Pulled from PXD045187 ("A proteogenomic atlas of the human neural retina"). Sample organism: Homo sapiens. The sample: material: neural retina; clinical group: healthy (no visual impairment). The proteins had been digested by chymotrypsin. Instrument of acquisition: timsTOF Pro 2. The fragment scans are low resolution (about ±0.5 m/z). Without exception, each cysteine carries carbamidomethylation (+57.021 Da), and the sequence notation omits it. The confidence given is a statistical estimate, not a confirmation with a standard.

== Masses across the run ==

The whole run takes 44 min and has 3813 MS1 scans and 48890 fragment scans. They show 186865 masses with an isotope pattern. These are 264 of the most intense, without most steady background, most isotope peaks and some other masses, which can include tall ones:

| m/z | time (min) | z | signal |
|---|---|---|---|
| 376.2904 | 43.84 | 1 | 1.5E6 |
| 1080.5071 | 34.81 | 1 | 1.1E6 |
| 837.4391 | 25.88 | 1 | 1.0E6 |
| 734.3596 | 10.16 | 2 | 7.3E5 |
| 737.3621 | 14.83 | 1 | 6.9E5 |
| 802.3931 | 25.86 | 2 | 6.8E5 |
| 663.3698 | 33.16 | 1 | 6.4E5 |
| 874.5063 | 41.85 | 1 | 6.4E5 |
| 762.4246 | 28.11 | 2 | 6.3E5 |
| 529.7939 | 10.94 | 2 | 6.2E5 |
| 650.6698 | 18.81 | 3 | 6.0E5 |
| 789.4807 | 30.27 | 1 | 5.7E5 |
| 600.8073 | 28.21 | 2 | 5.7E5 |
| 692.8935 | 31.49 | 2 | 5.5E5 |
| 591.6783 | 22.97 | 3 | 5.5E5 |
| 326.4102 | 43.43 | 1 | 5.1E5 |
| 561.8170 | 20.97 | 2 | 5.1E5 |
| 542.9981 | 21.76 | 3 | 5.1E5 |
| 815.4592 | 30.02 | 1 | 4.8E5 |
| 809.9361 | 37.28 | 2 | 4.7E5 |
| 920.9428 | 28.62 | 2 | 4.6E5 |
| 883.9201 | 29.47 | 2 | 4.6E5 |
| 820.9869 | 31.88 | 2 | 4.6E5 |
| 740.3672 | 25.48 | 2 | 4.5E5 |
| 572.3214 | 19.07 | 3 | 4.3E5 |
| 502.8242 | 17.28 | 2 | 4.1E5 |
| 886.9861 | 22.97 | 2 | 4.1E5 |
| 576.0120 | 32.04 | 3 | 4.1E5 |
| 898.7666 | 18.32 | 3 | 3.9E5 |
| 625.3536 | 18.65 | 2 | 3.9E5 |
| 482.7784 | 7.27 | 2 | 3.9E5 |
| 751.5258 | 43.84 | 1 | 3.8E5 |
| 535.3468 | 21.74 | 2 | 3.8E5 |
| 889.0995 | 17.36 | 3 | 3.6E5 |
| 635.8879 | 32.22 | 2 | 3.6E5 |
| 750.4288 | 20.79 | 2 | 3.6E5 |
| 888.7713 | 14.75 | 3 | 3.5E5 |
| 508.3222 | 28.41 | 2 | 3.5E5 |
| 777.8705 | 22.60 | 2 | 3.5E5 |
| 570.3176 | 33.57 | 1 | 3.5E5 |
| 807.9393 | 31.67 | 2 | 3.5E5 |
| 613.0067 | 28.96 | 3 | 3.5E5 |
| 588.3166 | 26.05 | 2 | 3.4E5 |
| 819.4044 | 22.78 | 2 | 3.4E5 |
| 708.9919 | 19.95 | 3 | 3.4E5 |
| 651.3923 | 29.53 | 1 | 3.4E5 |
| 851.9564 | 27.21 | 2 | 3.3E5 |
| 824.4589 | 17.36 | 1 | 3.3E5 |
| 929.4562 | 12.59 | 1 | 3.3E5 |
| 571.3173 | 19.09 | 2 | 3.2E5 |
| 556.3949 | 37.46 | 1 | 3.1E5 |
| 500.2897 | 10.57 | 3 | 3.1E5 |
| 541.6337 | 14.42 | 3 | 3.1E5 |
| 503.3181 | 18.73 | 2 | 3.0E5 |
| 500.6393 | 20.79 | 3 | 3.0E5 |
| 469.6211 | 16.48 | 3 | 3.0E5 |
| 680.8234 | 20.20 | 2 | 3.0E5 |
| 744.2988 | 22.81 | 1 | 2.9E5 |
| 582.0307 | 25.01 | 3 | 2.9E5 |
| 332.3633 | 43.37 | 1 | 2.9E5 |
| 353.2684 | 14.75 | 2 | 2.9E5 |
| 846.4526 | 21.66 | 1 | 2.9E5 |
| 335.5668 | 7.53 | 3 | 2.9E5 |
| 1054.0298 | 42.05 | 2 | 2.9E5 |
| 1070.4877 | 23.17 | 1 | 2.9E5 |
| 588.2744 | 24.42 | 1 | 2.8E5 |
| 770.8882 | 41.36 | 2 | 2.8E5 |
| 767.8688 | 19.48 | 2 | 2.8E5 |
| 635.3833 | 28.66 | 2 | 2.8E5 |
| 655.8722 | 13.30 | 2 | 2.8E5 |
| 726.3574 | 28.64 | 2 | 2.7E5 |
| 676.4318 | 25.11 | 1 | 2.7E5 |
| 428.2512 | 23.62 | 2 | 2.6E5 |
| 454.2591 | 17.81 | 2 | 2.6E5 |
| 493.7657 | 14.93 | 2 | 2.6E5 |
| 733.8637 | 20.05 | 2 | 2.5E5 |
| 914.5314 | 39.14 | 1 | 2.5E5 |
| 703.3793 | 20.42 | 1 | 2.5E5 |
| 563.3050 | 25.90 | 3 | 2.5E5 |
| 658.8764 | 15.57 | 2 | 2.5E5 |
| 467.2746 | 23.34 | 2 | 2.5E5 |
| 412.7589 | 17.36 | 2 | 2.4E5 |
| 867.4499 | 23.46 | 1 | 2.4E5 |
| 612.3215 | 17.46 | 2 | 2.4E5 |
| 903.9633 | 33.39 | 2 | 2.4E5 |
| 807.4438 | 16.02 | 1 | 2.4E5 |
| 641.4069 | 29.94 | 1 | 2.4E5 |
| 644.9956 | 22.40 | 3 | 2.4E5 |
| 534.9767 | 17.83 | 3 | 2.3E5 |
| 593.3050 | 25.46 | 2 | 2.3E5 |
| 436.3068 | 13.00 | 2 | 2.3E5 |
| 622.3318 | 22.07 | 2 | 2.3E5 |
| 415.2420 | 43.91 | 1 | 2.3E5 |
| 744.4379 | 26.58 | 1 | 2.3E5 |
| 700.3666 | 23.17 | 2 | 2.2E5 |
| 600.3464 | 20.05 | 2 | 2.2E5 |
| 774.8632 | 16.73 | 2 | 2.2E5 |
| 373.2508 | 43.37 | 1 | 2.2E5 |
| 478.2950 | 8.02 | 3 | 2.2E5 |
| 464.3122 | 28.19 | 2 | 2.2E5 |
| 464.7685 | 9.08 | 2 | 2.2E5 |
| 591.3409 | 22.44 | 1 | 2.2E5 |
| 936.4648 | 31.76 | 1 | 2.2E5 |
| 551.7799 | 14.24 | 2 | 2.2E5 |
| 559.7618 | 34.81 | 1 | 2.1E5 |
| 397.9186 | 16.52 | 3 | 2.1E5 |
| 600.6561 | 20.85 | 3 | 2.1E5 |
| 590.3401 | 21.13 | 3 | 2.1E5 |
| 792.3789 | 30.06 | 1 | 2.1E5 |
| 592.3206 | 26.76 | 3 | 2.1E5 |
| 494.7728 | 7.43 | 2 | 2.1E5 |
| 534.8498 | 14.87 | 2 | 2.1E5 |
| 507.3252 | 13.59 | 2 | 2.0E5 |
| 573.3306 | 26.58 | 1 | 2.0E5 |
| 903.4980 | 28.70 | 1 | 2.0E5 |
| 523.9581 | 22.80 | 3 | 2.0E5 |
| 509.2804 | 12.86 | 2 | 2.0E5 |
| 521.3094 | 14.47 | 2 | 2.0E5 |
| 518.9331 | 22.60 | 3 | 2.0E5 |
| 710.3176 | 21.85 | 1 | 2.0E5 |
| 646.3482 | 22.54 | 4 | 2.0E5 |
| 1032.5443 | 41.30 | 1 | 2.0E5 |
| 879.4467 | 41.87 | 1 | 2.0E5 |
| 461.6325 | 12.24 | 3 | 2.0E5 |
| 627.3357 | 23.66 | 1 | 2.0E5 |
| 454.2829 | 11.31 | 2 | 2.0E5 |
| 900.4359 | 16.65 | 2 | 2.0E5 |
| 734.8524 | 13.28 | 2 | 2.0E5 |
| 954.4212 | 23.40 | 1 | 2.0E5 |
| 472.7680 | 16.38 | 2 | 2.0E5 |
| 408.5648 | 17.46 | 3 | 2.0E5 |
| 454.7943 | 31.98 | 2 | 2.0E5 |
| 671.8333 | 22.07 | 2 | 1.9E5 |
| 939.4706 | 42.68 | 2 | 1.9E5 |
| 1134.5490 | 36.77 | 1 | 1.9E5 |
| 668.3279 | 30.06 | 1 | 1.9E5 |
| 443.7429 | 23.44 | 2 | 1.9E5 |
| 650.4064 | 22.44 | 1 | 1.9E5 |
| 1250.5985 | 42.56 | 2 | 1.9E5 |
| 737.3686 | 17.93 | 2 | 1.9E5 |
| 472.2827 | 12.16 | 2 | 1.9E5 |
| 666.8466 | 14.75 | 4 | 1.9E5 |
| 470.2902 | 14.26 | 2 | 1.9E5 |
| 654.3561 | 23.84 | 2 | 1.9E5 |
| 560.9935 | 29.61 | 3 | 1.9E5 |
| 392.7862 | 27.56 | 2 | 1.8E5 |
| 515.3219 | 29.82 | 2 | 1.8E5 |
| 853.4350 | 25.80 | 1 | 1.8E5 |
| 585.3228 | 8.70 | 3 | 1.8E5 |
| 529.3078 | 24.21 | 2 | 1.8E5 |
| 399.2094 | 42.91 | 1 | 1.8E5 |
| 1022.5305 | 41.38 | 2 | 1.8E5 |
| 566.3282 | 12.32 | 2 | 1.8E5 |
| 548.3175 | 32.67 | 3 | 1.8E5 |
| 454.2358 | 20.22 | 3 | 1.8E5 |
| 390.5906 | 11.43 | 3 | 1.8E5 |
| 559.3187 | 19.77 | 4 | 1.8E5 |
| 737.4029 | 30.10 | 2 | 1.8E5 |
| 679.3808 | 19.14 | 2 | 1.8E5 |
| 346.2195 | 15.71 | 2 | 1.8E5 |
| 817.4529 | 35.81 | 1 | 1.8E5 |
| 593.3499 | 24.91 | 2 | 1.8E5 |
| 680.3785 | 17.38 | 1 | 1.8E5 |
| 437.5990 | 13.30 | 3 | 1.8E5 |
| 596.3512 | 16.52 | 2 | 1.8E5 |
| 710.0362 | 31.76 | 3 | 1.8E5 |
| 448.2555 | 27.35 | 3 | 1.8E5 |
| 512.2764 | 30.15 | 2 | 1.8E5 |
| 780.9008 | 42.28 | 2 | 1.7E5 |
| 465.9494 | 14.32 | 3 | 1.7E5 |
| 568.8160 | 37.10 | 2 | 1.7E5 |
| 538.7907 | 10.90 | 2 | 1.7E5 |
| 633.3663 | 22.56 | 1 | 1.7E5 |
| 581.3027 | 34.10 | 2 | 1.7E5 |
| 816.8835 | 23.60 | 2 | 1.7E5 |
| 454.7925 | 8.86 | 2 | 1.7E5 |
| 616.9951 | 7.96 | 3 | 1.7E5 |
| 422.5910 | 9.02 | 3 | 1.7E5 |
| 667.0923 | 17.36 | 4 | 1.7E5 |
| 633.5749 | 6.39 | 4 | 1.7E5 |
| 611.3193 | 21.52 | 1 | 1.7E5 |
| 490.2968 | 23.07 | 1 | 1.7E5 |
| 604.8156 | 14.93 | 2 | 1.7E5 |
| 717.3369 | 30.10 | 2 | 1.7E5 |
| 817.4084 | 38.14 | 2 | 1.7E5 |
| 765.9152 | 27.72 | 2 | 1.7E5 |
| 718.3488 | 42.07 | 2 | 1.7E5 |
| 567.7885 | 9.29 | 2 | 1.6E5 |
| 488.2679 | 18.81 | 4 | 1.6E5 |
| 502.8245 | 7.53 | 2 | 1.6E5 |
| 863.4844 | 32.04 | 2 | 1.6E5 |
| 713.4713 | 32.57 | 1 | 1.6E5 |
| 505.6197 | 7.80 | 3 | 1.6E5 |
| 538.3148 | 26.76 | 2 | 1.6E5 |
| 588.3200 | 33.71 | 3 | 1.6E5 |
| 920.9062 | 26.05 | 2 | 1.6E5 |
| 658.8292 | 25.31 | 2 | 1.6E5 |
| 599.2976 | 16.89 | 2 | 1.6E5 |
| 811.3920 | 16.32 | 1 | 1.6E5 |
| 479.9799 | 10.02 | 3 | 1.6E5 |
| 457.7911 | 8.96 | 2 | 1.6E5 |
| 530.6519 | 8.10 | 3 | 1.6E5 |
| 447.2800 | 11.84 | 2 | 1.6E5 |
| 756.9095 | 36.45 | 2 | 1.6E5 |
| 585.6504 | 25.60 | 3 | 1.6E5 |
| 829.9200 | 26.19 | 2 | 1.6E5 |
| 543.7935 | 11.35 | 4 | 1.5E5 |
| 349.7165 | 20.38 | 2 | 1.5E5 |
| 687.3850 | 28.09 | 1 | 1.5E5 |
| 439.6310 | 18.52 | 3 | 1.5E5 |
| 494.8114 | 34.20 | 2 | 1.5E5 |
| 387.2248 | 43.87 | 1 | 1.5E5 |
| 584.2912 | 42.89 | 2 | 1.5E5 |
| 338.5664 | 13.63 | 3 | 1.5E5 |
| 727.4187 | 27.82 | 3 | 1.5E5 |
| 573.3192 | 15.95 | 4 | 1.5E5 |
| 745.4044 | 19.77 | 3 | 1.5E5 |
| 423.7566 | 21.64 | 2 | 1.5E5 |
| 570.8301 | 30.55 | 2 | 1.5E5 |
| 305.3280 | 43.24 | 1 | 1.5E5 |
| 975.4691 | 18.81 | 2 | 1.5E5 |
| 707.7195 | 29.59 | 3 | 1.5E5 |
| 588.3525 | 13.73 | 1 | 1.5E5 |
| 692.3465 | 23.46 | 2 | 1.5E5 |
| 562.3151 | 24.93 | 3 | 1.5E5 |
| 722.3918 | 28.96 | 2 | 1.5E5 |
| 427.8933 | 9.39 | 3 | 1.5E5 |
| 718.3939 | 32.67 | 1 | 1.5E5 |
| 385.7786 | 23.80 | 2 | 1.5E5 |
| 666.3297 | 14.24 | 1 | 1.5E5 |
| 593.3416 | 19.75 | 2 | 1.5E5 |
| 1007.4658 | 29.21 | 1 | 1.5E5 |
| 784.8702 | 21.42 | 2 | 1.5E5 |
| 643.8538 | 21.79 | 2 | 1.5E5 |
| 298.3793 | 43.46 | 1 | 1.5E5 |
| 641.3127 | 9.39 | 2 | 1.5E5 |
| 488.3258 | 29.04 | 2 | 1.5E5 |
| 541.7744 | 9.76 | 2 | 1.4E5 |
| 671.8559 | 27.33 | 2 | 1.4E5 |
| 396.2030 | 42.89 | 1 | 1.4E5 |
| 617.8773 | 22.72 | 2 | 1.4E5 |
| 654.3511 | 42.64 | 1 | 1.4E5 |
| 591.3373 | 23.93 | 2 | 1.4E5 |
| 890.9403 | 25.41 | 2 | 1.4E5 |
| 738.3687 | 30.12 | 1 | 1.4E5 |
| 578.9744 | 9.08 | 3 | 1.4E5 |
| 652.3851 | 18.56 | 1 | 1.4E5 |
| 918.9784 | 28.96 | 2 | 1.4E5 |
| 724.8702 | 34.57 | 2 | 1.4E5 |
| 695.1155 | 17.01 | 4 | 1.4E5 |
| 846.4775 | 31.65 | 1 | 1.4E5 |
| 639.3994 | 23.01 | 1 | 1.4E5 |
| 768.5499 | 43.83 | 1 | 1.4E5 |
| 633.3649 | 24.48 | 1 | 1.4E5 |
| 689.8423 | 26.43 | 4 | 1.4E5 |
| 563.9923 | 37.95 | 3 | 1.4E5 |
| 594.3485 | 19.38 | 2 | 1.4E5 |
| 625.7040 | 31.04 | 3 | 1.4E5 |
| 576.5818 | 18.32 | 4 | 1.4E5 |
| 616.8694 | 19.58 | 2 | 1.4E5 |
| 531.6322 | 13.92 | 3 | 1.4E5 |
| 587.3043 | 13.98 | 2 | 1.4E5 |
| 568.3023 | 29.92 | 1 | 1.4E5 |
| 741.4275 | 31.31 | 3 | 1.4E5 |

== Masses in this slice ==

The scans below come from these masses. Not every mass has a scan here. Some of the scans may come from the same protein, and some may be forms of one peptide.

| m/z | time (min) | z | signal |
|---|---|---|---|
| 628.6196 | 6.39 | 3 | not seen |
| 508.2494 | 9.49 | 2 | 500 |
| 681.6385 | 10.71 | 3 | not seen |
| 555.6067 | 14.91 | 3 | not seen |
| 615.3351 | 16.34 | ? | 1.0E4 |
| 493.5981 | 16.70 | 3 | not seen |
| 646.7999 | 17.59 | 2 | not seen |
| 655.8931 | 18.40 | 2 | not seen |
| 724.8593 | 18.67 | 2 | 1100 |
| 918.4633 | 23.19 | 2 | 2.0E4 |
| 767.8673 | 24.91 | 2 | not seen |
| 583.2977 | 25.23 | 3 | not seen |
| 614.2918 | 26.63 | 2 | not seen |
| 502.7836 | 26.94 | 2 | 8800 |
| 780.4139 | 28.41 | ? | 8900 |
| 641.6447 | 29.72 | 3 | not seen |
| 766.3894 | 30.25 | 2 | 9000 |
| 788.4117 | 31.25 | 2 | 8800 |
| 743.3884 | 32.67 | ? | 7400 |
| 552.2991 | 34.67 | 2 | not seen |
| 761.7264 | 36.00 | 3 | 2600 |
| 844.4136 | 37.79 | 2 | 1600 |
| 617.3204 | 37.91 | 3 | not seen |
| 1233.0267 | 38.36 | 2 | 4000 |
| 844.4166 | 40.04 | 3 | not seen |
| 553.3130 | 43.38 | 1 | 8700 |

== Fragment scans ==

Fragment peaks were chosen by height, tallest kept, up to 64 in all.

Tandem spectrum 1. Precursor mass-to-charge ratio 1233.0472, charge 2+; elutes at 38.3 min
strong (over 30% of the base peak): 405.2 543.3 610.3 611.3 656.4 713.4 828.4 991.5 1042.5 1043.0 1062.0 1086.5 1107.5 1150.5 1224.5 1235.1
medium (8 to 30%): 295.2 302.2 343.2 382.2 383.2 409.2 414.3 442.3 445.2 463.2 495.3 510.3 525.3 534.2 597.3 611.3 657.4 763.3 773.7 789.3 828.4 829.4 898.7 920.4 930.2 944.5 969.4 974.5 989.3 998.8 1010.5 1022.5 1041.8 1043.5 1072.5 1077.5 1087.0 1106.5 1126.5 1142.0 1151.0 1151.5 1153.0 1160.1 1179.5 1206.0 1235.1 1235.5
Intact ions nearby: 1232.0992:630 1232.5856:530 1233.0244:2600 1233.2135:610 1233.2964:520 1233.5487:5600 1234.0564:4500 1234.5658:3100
Suggested sequence: TLQAELGDYDPEEHGSIDLSEF
P(correct): 99%
From: Band 4.1-like protein 2 (EPB41L2, O43491)
Peak annotations: 656.4 (b6) | 543.3 (b5) | 1150.5 (b21++) | 610.3 (y5) | 713.4 (b7) | 1062.0 (y19++) | 1042.5 (b19++) | 1224.5 (p-H2O++) | 991.5 (b9) | 828.4 (b8) | 974.5 (b9-NH3) | 1106.5 (b10) | 382.2 (y3) | 657.4 (b6 isotope) | 414.3 (b4) | 343.2 (b3) | 611.3 (y5 isotope) | 295.2 (y2) | 495.3 (y4) | 525.3 (b5-H2O)

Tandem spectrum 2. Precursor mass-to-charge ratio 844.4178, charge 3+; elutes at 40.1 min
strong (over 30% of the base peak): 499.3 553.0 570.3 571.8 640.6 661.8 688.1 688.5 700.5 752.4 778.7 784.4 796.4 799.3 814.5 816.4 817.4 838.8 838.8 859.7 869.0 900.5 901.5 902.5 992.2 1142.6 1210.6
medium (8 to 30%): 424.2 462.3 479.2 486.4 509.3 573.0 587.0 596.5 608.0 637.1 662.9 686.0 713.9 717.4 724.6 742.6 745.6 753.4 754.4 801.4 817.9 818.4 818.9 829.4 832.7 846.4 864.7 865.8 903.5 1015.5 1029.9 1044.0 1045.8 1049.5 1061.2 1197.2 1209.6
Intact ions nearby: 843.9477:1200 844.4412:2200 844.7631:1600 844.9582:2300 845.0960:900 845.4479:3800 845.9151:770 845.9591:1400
Suggested sequence: TFNVKFYPPDPSQLTEDITRY
P(correct): 90%
From: Band 4.1-like protein 2 (EPB41L2, O43491)
Peak annotations: 661.8 (y11++) | 900.5 (b7) | 838.8 (p-H2O+++) | 499.3 (b8++) | 901.5 (b7 isotope) | 796.4 (y6) | 1142.6 (y19++) | 816.4 (y14++) | 784.4 (b20+++) | 462.3 (b4) | 1209.6 (b10) | 596.5 (b10-H2O++) | 817.9 (b14++)

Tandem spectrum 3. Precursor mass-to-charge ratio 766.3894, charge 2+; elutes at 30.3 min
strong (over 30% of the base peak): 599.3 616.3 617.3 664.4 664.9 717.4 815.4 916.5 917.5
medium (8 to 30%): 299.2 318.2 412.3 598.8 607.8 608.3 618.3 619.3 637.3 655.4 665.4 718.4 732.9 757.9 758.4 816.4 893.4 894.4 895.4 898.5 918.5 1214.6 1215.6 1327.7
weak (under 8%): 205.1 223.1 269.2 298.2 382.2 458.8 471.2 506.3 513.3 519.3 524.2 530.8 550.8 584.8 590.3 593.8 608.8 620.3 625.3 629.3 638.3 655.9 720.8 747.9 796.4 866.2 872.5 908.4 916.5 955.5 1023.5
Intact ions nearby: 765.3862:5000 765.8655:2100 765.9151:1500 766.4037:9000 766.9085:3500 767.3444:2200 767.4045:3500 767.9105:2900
Suggested sequence: ELRETSVTPSNLW
P(correct): 99%
From: Golgi reassembly-stacking protein 2 (GORASP2, Q9H8Y8)
Peak annotations: 916.5 (b8) | 616.3 (y5) | 815.4 (b7) | 664.4 (b12++) | 617.3 (y5 isotope) | 717.4 (y6) | 607.8 (b11++) | 898.5 (b8-H2O) | 816.4 (y7) | 1327.7 (b12) | 718.4 (y6 isotope) | 1214.6 (b11) | 318.2 (y2) | 1215.6 (b11 isotope) | 550.8 (b10++) | 629.3 (b5) | 458.8 (b8++) | 382.2 (b3-NH3) | 205.1 (y1) | 519.3 (y4)

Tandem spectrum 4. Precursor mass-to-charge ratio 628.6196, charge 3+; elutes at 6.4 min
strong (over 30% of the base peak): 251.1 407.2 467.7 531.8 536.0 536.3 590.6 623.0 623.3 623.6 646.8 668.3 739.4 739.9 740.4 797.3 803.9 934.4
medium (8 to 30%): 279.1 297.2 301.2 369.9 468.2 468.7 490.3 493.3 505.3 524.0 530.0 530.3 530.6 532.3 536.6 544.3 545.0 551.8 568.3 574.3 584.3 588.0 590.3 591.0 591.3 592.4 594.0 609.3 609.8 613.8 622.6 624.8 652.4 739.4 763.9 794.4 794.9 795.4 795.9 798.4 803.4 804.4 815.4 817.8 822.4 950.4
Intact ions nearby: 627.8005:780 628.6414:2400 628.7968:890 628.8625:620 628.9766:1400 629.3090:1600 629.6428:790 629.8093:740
Suggested sequence: DYQGKTEKHESQRDY
P(correct): 99%
From: Src substrate cortactin (CTTN, Q14247)
Peak annotations: 739.4 (y12++) | 467.7 (y7++) | 797.3 (y6) | 623.0 (p-H2O+++) | 646.8 (y10++) | 407.2 (b3) | 668.3 (y5) | 590.6 (y14+++) | 251.1 (a2) | 934.4 (y7) | 531.8 (y8++) | 536.3 (y13+++) | 803.4 (y13++) | 574.3 (b5-H2O) | 798.4 (y6 isotope) | 279.1 (b2) | 950.4 (b8) | 822.4 (b7) | 297.2 (y2) | 794.4 (b13++ or y13-H2O++) | 652.4 (b11++) | 544.3 (b9++)

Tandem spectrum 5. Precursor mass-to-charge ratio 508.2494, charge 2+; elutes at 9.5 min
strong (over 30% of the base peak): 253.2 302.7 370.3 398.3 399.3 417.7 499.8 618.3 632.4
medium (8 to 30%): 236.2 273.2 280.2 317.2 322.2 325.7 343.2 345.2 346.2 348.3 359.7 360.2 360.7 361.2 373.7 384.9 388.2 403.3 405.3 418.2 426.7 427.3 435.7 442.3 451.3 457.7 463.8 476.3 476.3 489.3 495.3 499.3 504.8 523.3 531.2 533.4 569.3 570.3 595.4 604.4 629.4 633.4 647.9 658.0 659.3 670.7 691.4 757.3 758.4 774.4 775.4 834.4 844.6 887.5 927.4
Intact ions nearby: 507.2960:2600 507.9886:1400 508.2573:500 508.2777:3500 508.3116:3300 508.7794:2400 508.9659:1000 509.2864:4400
Suggested sequence: AGLRPHSDY
P(correct): 98%
From: Golgi reassembly-stacking protein 2 (GORASP2, Q9H8Y8)
Peak annotations: 417.7 (b8++) | 632.4 (b6) | 398.3 (b4) | 618.3 (y5) | 499.3 (p-H2O++) | 495.3 (b5) | 633.4 (b6 isotope) | 774.4 (y6) | 834.4 (b8) | 887.5 (y7)

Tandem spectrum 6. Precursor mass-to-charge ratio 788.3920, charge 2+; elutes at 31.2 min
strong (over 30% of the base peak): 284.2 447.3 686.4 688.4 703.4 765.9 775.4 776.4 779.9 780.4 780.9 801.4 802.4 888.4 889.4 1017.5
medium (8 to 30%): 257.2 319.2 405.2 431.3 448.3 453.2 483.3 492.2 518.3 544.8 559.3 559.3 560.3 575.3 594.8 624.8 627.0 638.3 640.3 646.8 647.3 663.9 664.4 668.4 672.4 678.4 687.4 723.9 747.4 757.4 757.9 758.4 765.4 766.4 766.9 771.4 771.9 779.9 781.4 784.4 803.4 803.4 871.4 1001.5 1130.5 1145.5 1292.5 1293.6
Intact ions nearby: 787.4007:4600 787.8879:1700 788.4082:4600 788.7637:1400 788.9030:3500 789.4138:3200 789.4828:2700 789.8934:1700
Suggested sequence: GLLFQESPEQKNW
P(correct): 99%
From: Band 4.1-like protein 2 (EPB41L2, O43491)
Peak annotations: 801.4 (y6) | 888.4 (y7) | 688.4 (b6) | 447.3 (y3) | 1017.5 (y8) | 284.2 (b3) | 802.4 (y6 isotope) | 686.4 (b12++ or y5-H2O) | 775.4 (b7) | 889.4 (y7 isotope) | 703.4 (y11++) | 646.8 (y10++) | 431.3 (b4) | 1145.5 (y9) | 784.4 (y6-NH3) | 559.3 (b5) | 448.3 (y3 isotope) | 1001.5 (b9) | 575.3 (y4) | 747.4 (a7) | 319.2 (y2) | 757.4 (b7-H2O) | 871.4 (y7-NH3) | 1293.6 (y10 isotope) | 1292.5 (y10)

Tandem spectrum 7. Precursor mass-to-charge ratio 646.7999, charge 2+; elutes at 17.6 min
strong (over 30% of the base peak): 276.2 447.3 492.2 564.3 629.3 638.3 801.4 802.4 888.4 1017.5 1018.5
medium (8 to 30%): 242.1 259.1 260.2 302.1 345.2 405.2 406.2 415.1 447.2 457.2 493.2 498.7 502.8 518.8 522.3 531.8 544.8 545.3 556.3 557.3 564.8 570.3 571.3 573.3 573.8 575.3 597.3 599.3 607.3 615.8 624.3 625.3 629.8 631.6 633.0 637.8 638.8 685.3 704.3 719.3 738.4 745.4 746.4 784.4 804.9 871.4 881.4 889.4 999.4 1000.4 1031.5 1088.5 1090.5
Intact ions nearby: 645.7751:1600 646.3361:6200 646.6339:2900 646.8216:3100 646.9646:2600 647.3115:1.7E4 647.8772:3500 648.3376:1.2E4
Compared with scan 6, the neutral mass is about 283.18 Da lighter. Recurring here: scan 6's y3, y4, y6, y7 and y8. Moved by the same mass: that scan's b5 to 276.2 (b2 here), b6 to 405.2 (b3 here), b7 to 492.2 (b4 here).
Suggested sequence: FQESPEQKNW
P(correct): 99%
From: Band 4.1-like protein 2 (EPB41L2, O43491)
Peak annotations: 801.4 (y6) | 888.4 (y7) | 1017.5 (y8) | 802.4 (y6 isotope) | 1018.5 (y8 isotope) | 276.2 (b2) | 492.2 (b4) | 447.3 (y3) | 405.2 (b3) | 889.4 (y7 isotope) | 784.4 (y6-NH3) | 573.3 (y9++) | 575.3 (y4) | 1000.4 (y8-NH3) | 871.4 (y7-NH3) | 637.8 (p-H2O++) | 1088.5 (b9) | 704.3 (y5) | 493.2 (b4 isotope) | 999.4 (y8-H2O) | 259.1 (b2-NH3) | 302.1 (y2-NH3)

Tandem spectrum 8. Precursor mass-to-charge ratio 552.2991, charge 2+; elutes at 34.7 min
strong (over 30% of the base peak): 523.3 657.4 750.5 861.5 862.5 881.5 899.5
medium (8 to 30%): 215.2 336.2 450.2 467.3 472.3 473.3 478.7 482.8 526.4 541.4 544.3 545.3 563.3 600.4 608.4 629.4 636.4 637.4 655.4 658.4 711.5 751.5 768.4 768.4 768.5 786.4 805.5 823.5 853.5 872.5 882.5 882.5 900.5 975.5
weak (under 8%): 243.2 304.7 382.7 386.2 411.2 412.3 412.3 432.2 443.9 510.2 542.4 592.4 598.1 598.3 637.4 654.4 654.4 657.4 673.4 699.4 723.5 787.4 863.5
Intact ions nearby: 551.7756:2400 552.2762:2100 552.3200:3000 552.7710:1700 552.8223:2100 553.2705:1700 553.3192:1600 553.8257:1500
Suggested sequence: EIGKIIGGMW
P(correct): 99%
From: SWI/SNF-related matrix-associated actin-dependent regulator of chromatin subfamily E member 1 (SMARCE1, Q969G3)
Peak annotations: 861.5 (y8) | 881.5 (b9-H2O) | 862.5 (y8 isotope) | 899.5 (b9) | 523.3 (b5-H2O) | 750.5 (b8-H2O) | 636.4 (b6-H2O) | 900.5 (b9 isotope) | 541.4 (b5) | 768.5 (b8) | 563.3 (y5) | 336.2 (y2) | 215.2 (a2) | 711.5 (b7) | 450.2 (y4) | 432.2 (y4-H2O) | 411.2 (b4-NH3) | 542.4 (b5 isotope) | 654.4 (b6) | 243.2 (b2)

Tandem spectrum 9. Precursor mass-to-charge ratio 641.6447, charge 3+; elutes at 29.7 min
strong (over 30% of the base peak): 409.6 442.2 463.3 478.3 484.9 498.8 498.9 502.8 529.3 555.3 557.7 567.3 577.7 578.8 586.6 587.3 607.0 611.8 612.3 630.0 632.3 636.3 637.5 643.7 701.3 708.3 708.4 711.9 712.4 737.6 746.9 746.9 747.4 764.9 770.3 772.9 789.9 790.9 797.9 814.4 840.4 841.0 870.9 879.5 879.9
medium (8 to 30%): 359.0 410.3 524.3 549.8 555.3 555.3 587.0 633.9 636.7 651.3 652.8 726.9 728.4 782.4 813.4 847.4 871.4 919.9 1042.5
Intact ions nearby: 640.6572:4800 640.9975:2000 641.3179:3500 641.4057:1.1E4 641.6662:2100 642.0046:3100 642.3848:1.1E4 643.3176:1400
Suggested sequence: DKVCEHLNLLEKDYF
P(correct): 99%
From: Band 4.1-like protein 2 (EPB41L2, O43491) (or a close relative)
Peak annotations: 701.3 (y5) | 879.9 (b14++) | 814.4 (y6) | 498.8 (b8++) | 790.9 (y12++) | 611.8 (b10++) | 840.4 (y13++) | 797.9 (b13++) | 555.3 (b9++) | 632.3 (b5) | 587.0 (b14+++)

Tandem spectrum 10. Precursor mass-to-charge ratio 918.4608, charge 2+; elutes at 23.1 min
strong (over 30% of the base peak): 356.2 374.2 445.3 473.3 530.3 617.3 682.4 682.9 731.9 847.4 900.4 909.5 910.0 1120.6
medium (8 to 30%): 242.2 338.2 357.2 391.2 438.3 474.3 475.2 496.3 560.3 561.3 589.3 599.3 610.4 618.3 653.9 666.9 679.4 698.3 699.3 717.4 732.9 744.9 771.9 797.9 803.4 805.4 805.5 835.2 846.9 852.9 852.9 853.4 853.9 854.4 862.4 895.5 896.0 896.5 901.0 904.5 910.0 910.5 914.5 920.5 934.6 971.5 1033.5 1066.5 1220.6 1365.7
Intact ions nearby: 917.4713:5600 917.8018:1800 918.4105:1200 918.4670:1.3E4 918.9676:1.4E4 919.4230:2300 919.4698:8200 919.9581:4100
Suggested sequence: [Acetyl]-TTEVGSVSEVKKDSSQL
P(correct): 99%
From: Band 4.1-like protein 2 (EPB41L2, O43491)
Peak annotations: 374.2 (b3) | 1120.6 (y10) | 473.3 (b4) | 909.5 (p-H2O++) | 731.9 (y14++) | 617.3 (b6) | 530.3 (b5) | 356.2 (b3-H2O) | 445.3 (a4) | 682.4 (y13++) | 599.3 (b6-H2O) | 698.3 (b7-H2O) | 653.9 (y12++) | 852.9 (b16++) | 846.9 (y16++) | 1033.5 (y9) | 474.3 (b4 isotope) | 589.3 (a6) | 805.5 (y7) | 904.5 (y8) | 618.3 (b6 isotope) | 610.4 (y11++) | 914.5 (b9-H2O) | 242.2 (y2-H2O) | 803.4 (b8)

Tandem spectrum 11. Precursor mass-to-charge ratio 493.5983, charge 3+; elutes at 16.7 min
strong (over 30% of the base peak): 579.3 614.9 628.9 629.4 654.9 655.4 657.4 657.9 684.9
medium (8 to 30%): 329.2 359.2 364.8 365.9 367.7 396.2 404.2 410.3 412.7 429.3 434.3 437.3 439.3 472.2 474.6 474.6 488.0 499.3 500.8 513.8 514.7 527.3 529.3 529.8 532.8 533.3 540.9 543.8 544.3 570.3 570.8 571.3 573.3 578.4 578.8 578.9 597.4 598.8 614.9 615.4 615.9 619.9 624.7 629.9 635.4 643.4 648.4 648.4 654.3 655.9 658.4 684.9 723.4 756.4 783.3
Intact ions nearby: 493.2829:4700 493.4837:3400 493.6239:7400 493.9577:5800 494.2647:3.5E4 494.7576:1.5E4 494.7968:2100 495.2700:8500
Suggested sequence: GIDKDKVDKSAVGF
P(correct): 99%
From: Src substrate cortactin (CTTN, Q14247)
Peak annotations: 657.4 (b6 or b13++) | 628.9 (b12++) | 654.9 (y12++) | 579.3 (b11++) | 723.4 (y7) | 543.8 (b10++) | 756.4 (b7) | 533.3 (y10++) | 597.4 (y11++) | 529.3 (b5)

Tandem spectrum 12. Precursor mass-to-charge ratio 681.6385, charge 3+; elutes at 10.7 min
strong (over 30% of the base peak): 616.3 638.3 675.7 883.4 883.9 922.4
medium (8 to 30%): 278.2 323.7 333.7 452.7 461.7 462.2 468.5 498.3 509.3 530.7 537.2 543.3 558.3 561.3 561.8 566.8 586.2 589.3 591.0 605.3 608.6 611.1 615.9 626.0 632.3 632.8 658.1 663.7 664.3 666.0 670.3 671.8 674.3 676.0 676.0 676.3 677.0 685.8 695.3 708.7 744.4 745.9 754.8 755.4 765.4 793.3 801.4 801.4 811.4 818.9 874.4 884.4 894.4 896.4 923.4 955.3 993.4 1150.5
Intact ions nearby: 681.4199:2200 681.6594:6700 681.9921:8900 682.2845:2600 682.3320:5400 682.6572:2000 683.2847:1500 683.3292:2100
Suggested sequence: GSRGSCSTEVEKETQEKM
P(correct): 99%
From: V-type proton ATPase subunit G 1 (ATP6V1G1, O75348)
Peak annotations: 675.7 (p-H2O+++) | 883.9 (b16++) | 922.4 (b9) | 765.4 (y6) | 993.4 (y17++) | 461.7 (b9++) | 818.9 (b15++) | 793.3 (b8) | 278.2 (y2) | 676.3 (y11++) | 674.3 (b7-H2O) | 754.8 (b14++) | 923.4 (b9 isotope) | 561.3 (y9++) | 1150.5 (b11) | 605.3 (b6) | 626.0 (y10++)

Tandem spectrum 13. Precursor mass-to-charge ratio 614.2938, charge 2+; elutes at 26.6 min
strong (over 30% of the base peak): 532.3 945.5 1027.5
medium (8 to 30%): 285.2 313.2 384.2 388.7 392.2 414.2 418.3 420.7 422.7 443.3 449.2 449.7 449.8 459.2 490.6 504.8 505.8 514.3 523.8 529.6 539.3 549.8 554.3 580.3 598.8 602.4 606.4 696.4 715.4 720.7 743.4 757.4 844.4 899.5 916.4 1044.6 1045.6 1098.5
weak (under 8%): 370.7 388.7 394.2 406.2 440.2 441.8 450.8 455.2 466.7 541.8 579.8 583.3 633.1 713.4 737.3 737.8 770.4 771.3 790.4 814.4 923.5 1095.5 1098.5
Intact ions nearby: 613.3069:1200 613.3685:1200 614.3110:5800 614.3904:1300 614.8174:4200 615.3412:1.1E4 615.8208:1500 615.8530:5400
Suggested sequence: TGKMNPQSAFF
P(correct): 99%
From: Sterol carrier protein 2 (SCP2, P22307)
Peak annotations: 532.3 (b5) | 313.2 (y2) | 696.4 (y6) | 1044.6 (b10-H2O) | 844.4 (b8) | 422.7 (b8++) | 757.4 (b7) | 514.3 (b5-H2O) | 1045.6 (b10-H2O isotope) | 384.2 (y3) | 418.3 (b4) | 923.5 (y8-H2O)

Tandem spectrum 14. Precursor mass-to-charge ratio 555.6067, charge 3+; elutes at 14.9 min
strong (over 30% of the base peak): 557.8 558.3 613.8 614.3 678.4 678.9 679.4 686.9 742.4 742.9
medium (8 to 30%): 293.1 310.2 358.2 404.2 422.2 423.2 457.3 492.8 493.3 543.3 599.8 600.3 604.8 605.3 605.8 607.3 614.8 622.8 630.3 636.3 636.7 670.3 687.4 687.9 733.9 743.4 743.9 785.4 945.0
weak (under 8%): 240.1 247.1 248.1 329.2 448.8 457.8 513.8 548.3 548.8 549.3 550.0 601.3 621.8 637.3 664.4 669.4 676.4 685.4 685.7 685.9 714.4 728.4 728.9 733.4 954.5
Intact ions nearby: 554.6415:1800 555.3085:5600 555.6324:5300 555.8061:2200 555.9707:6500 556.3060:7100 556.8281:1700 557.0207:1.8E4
Suggested sequence: KQAKEEAQAEIEQY
P(correct): 99%
From: V-type proton ATPase subunit G 1 (ATP6V1G1, O75348)
Peak annotations: 613.8 (b11++) | 678.4 (b12++) | 742.4 (b13++) | 293.1 (b5++ or y2-NH3) | 422.2 (y3-NH3) | 492.8 (b9++) | 604.8 (b11-H2O++) | 457.3 (b8++) | 310.2 (y2) | 785.4 (b7) | 240.1 (b2-NH3) | 664.4 (y5-NH3) | 714.4 (b6)

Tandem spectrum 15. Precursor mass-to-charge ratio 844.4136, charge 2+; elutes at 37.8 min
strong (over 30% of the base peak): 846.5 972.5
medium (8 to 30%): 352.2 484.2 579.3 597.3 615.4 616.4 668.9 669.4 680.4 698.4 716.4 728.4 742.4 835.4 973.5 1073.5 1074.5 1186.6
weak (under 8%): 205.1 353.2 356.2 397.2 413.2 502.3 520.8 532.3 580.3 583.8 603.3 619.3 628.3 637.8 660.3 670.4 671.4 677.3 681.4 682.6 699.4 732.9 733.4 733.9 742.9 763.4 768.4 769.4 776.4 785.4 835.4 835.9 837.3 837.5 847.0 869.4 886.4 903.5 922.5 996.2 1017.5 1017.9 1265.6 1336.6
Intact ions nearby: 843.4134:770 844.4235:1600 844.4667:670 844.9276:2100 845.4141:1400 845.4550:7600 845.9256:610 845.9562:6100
Suggested sequence: ALTESLTPDHTVAFW
P(correct): 99%
From: Arpin (ARPIN, Q7Z6K5)
Peak annotations: 972.5 (y8) | 352.2 (y2) | 716.4 (b7) | 597.3 (b6-H2O) | 1073.5 (y9) | 668.9 (b13++) | 615.4 (b6) | 1186.6 (y10) | 742.4 (y6-H2O or b14++) | 698.4 (b7-H2O) | 484.2 (b5-H2O) | 835.4 (p-H2O++) | 1336.6 (b13) | 205.1 (y1) | 1265.6 (b12) | 397.2 (b4-H2O) | 353.2 (y2 isotope) | 502.3 (b5) | 785.4 (a8)

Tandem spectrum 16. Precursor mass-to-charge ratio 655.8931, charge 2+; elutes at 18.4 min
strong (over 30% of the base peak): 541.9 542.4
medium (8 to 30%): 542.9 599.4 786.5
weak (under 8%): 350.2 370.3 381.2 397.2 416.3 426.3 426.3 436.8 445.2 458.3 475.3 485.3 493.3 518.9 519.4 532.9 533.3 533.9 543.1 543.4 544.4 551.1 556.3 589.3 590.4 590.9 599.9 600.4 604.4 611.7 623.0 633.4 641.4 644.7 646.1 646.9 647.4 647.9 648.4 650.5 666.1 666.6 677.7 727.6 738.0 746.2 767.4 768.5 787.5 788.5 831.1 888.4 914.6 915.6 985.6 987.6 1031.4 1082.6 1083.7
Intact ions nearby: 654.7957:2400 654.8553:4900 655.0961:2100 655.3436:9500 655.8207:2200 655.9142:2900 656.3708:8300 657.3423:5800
Suggested sequence: LDPAKEIKRQL
P(correct): 99%
From: Band 4.1-like protein 2 (EPB41L2, O43491)
Peak annotations: 541.9 (y9++) | 599.4 (y10++) | 786.5 (y6) | 544.4 (y4) | 493.3 (y8++) | 914.6 (y7) | 416.3 (y3) | 767.4 (b7) | 985.6 (y8) | 646.9 (p-H2O++) | 1082.6 (y9) | 397.2 (b4)

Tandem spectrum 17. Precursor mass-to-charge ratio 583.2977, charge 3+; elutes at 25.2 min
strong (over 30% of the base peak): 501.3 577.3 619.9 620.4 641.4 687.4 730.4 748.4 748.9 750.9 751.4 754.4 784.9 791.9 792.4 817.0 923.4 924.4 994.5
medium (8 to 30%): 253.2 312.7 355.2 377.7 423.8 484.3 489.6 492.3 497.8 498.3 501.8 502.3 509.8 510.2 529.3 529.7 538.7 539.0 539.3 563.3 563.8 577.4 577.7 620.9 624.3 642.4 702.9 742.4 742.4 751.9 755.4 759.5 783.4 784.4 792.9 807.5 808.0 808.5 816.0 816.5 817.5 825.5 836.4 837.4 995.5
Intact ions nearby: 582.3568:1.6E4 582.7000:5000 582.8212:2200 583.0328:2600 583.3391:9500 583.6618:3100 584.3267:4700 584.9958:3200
Suggested sequence: QLRQDIASGRLPCSF
P(correct): 99%
From: Band 4.1-like protein 2 (EPB41L2, O43491)
Peak annotations: 748.4 (b13++) | 994.5 (y9) | 577.3 (p-H2O+++) | 923.4 (y8) | 791.9 (b14++) | 641.4 (b5) | 619.9 (b11++) | 924.4 (y8 isotope) | 754.4 (b6) | 642.4 (b5 isotope) | 825.5 (b7) | 995.5 (y9 isotope) | 624.3 (b5-NH3) | 836.4 (y7) | 510.2 (y4) | 253.2 (y2) | 755.4 (b6 isotope) | 497.8 (y9++) | 563.3 (b10++) | 807.5 (b7-H2O) | 377.7 (b6++)

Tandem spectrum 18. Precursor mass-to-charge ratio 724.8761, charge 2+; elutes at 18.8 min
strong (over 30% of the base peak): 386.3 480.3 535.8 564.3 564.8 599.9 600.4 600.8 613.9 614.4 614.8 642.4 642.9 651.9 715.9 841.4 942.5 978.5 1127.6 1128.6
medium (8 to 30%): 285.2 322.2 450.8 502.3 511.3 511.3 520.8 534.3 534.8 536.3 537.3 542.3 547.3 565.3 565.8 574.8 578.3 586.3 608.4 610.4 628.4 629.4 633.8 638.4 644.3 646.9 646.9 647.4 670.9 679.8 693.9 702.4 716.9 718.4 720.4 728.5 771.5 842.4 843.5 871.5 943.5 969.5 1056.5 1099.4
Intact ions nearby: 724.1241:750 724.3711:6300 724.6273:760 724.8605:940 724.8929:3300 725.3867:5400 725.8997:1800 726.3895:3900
Suggested sequence: GVQADRVDKSAVGF
P(correct): 99%
From: Src substrate cortactin (CTTN, Q14247)
Peak annotations: 564.3 (b11++) | 613.9 (b12++) | 1127.6 (b11) | 642.4 (b13++) | 841.4 (b8) | 1128.6 (b11 isotope) | 978.5 (y9) | 480.3 (y5) | 715.9 (p-H2O++) | 322.2 (y3) | 608.4 (y6) | 969.5 (b9) | 646.9 (y12++) | 547.3 (y10++) | 610.4 (b6-NH3) | 1056.5 (b10) | 285.2 (b3)

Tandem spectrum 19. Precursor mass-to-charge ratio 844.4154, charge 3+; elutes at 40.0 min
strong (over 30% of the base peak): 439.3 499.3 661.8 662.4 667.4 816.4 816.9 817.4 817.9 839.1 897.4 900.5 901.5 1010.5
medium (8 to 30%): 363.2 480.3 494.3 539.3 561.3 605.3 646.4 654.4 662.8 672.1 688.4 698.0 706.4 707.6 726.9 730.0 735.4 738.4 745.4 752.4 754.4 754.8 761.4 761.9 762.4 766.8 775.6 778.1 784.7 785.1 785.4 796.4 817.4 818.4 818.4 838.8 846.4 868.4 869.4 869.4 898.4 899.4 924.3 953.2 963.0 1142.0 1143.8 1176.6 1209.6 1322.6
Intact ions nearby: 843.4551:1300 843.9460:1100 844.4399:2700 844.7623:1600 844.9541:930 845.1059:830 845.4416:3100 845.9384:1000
Same precursor as scan 2 and at about the same time. The peaks in common include that scan's b7, b8++, b10, b14++, y6, y11++ and y14++.
Suggested sequence: TFNVKFYPPDPSQLTEDITRY
P(correct): 99%
From: Band 4.1-like protein 2 (EPB41L2, O43491)
Peak annotations: 816.4 (y14++) | 661.8 (y11++) | 900.5 (b7) | 817.9 (b14++) | 897.4 (y7) | 499.3 (b8++) | 439.3 (y3) | 667.4 (y5) | 1010.5 (y8) | 898.4 (y7 isotope) | 838.8 (p-H2O+++) | 688.4 (b12-H2O++) | 1209.6 (b10) | 796.4 (y6) | 761.4 (b13++) | 752.4 (b13-H2O++) | 363.2 (b3) | 868.4 (b15++) | 1142.0 (y19++) | 1322.6 (y11) | 605.3 (b10++)

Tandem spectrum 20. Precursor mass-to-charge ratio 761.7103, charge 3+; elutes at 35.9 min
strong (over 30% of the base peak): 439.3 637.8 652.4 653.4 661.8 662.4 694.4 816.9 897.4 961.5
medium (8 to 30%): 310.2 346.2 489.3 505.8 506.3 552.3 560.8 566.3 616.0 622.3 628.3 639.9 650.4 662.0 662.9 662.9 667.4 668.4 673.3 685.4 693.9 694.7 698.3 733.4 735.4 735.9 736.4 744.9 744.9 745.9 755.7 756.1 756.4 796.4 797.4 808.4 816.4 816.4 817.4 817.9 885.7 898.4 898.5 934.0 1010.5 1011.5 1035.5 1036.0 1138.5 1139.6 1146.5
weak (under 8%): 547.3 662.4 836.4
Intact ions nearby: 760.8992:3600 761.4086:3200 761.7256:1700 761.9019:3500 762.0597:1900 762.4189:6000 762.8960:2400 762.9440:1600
Relative to scan 19, the neutral mass is about 248.12 Da lighter. Recurring here: that scan's y3, y5, y6, y7, y8, y11++ and y14++. Shifted by that mass, divided by the ion's charge: scan 19's b7 to 652.4 (b5 here), b10 to 961.5 (b8 here), b14++ to 693.9 (b12++ here).
Suggested sequence: NVKFYPPDPSQLTEDITRY
P(correct): 99%
From: Band 4.1-like protein 2 (EPB41L2, O43491)
Peak annotations: 652.4 (b5) | 897.4 (y7) | 661.8 (y11++) | 961.5 (b8) | 439.3 (y3) | 653.4 (b5 isotope) | 755.7 (p-H2O+++) | 796.4 (y6) | 489.3 (b4) | 816.4 (y14++) | 1010.5 (y8) | 693.9 (b12++) | 898.4 (y7 isotope) | 735.4 (b13-H2O++) | 667.4 (y5) | 552.3 (y4) | 505.8 (y8++) | 1138.5 (y9) | 628.3 (b11-H2O++) | 797.4 (y6 isotope) | 1035.5 (y17++) | 1011.5 (y8 isotope) | 1139.6 (y9 isotope)

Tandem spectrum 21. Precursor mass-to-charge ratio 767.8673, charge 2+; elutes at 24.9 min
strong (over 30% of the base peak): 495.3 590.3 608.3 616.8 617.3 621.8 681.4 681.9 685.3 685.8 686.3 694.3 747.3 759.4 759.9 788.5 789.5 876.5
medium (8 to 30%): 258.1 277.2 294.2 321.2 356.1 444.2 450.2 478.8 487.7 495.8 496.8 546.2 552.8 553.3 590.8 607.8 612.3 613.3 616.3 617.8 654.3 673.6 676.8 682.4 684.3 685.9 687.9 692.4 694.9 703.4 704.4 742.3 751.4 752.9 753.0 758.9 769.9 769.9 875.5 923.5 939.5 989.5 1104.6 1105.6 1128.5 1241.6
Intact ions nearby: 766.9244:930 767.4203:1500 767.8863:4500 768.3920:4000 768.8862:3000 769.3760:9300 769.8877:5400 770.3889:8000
Suggested sequence: [Acetyl]-MEQDNSPRKIQF
P(correct): 99%
From: Protein phosphatase 1 regulatory subunit 1A (PPP1R1A, Q13522)
Peak annotations: 685.3 (b11++) | 616.8 (y10++) | 788.5 (y6) | 681.4 (y11++) | 747.3 (b6) | 495.3 (y8++) | 989.5 (y8) | 1104.6 (y9) | 277.2 (y2-NH3) | 1128.5 (b9) | 1105.6 (y9 isotope) | 1241.6 (b10) | 758.9 (p-H2O++) | 552.8 (y9++) | 294.2 (y2) | 546.2 (b4) | 875.5 (y7)

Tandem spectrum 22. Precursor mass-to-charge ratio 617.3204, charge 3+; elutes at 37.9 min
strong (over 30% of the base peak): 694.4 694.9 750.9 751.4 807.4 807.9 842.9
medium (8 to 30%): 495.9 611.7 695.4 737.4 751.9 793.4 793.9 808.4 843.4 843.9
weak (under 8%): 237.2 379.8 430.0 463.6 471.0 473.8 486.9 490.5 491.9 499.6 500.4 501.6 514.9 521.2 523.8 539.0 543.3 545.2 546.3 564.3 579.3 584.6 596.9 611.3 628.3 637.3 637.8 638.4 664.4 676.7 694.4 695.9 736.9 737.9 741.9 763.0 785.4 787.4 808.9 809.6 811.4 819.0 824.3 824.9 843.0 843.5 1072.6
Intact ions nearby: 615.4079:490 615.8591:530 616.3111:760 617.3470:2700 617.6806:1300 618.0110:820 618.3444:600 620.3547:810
Suggested sequence: TGGVGKNGSTIAGTSVLSPF
P(correct): 75%
From: Choline/ethanolaminephosphotransferase 1 (CEPT1, Q9Y6K0), if the peptide is right
Peak annotations: 750.9 (b17++) | 694.9 (b16++) | 807.4 (y8) | 842.9 (b19++) | 611.7 (p-H2O+++) | 486.9 (b11++) | 500.4 (b6)

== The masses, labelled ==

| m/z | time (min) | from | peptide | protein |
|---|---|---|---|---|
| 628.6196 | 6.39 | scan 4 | DYQGKTEKHESQRDY | CTTN |
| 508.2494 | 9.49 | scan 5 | AGLRPHSDY | GORASP2 |
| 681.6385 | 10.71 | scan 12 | GSRGSCSTEVEKETQEKM | ATP6V1G1 |
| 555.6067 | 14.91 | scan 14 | KQAKEEAQAEIEQY | ATP6V1G1 |
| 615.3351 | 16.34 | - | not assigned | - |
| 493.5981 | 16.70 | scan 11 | GIDKDKVDKSAVGF | CTTN |
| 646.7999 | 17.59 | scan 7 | FQESPEQKNW | EPB41L2 |
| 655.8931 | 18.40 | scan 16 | LDPAKEIKRQL | EPB41L2 |
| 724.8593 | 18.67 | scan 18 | GVQADRVDKSAVGF | CTTN |
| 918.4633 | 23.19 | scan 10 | [Acetyl]-TTEVGSVSEVKKDSSQL | EPB41L2 |
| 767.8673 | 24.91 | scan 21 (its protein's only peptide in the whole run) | [Acetyl]-MEQDNSPRKIQF | PPP1R1A (rests on one peptide) |
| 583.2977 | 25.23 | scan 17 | QLRQDIASGRLPCSF | EPB41L2 |
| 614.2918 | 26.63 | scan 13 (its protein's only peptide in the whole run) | TGKMNPQSAFF | SCP2 (rests on one peptide) |
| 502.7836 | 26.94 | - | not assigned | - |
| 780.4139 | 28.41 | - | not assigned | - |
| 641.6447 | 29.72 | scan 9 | DKVCEHLNLLEKDYF | EPB41L2 (or a close relative) |
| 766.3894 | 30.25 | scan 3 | ELRETSVTPSNLW | GORASP2 |
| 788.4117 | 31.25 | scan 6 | GLLFQESPEQKNW | EPB41L2 |
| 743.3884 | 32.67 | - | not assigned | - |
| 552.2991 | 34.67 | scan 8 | EIGKIIGGMW | SMARCE1 |
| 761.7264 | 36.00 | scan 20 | NVKFYPPDPSQLTEDITRY | EPB41L2 |
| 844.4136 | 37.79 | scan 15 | ALTESLTPDHTVAFW | ARPIN |
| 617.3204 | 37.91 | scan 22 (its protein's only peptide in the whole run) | TGGVGKNGSTIAGTSVLSPF (uncertain) | CEPT1, if the peptide is right (rests on one peptide) |
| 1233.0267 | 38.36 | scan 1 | TLQAELGDYDPEEHGSIDLSEF | EPB41L2 |
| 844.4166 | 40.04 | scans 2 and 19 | TFNVKFYPPDPSQLTEDITRY | EPB41L2 |
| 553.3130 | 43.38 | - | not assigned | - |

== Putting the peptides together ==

- Scans 1, 2, 6, 7, 9, 10, 16, 17, 19 and 20: 9 peptides of Band 4.1-like protein 2 (EPB41L2, O43491). These scans cover residues 2-18, 245-283, 291-311, 316-330 and 340-361 of its 1005 residues. 1 of the peptides could also come from a close relative.
- Scans 3 and 5: 2 peptides of Golgi reassembly-stacking protein 2 (GORASP2, Q9H8Y8). These scans cover residues 78-90 and 127-135 of its 452 residues.
- Scans 4, 11 and 18: 3 peptides of Src substrate cortactin (CTTN, Q14247). These scans cover residues 163-191 and 200-213 of its 550 residues.
- Scans 12 and 14: 2 peptides of V-type proton ATPase subunit G 1 (ATP6V1G1, O75348). These scans cover residues 34-47 and 64-81 of its 118 residues.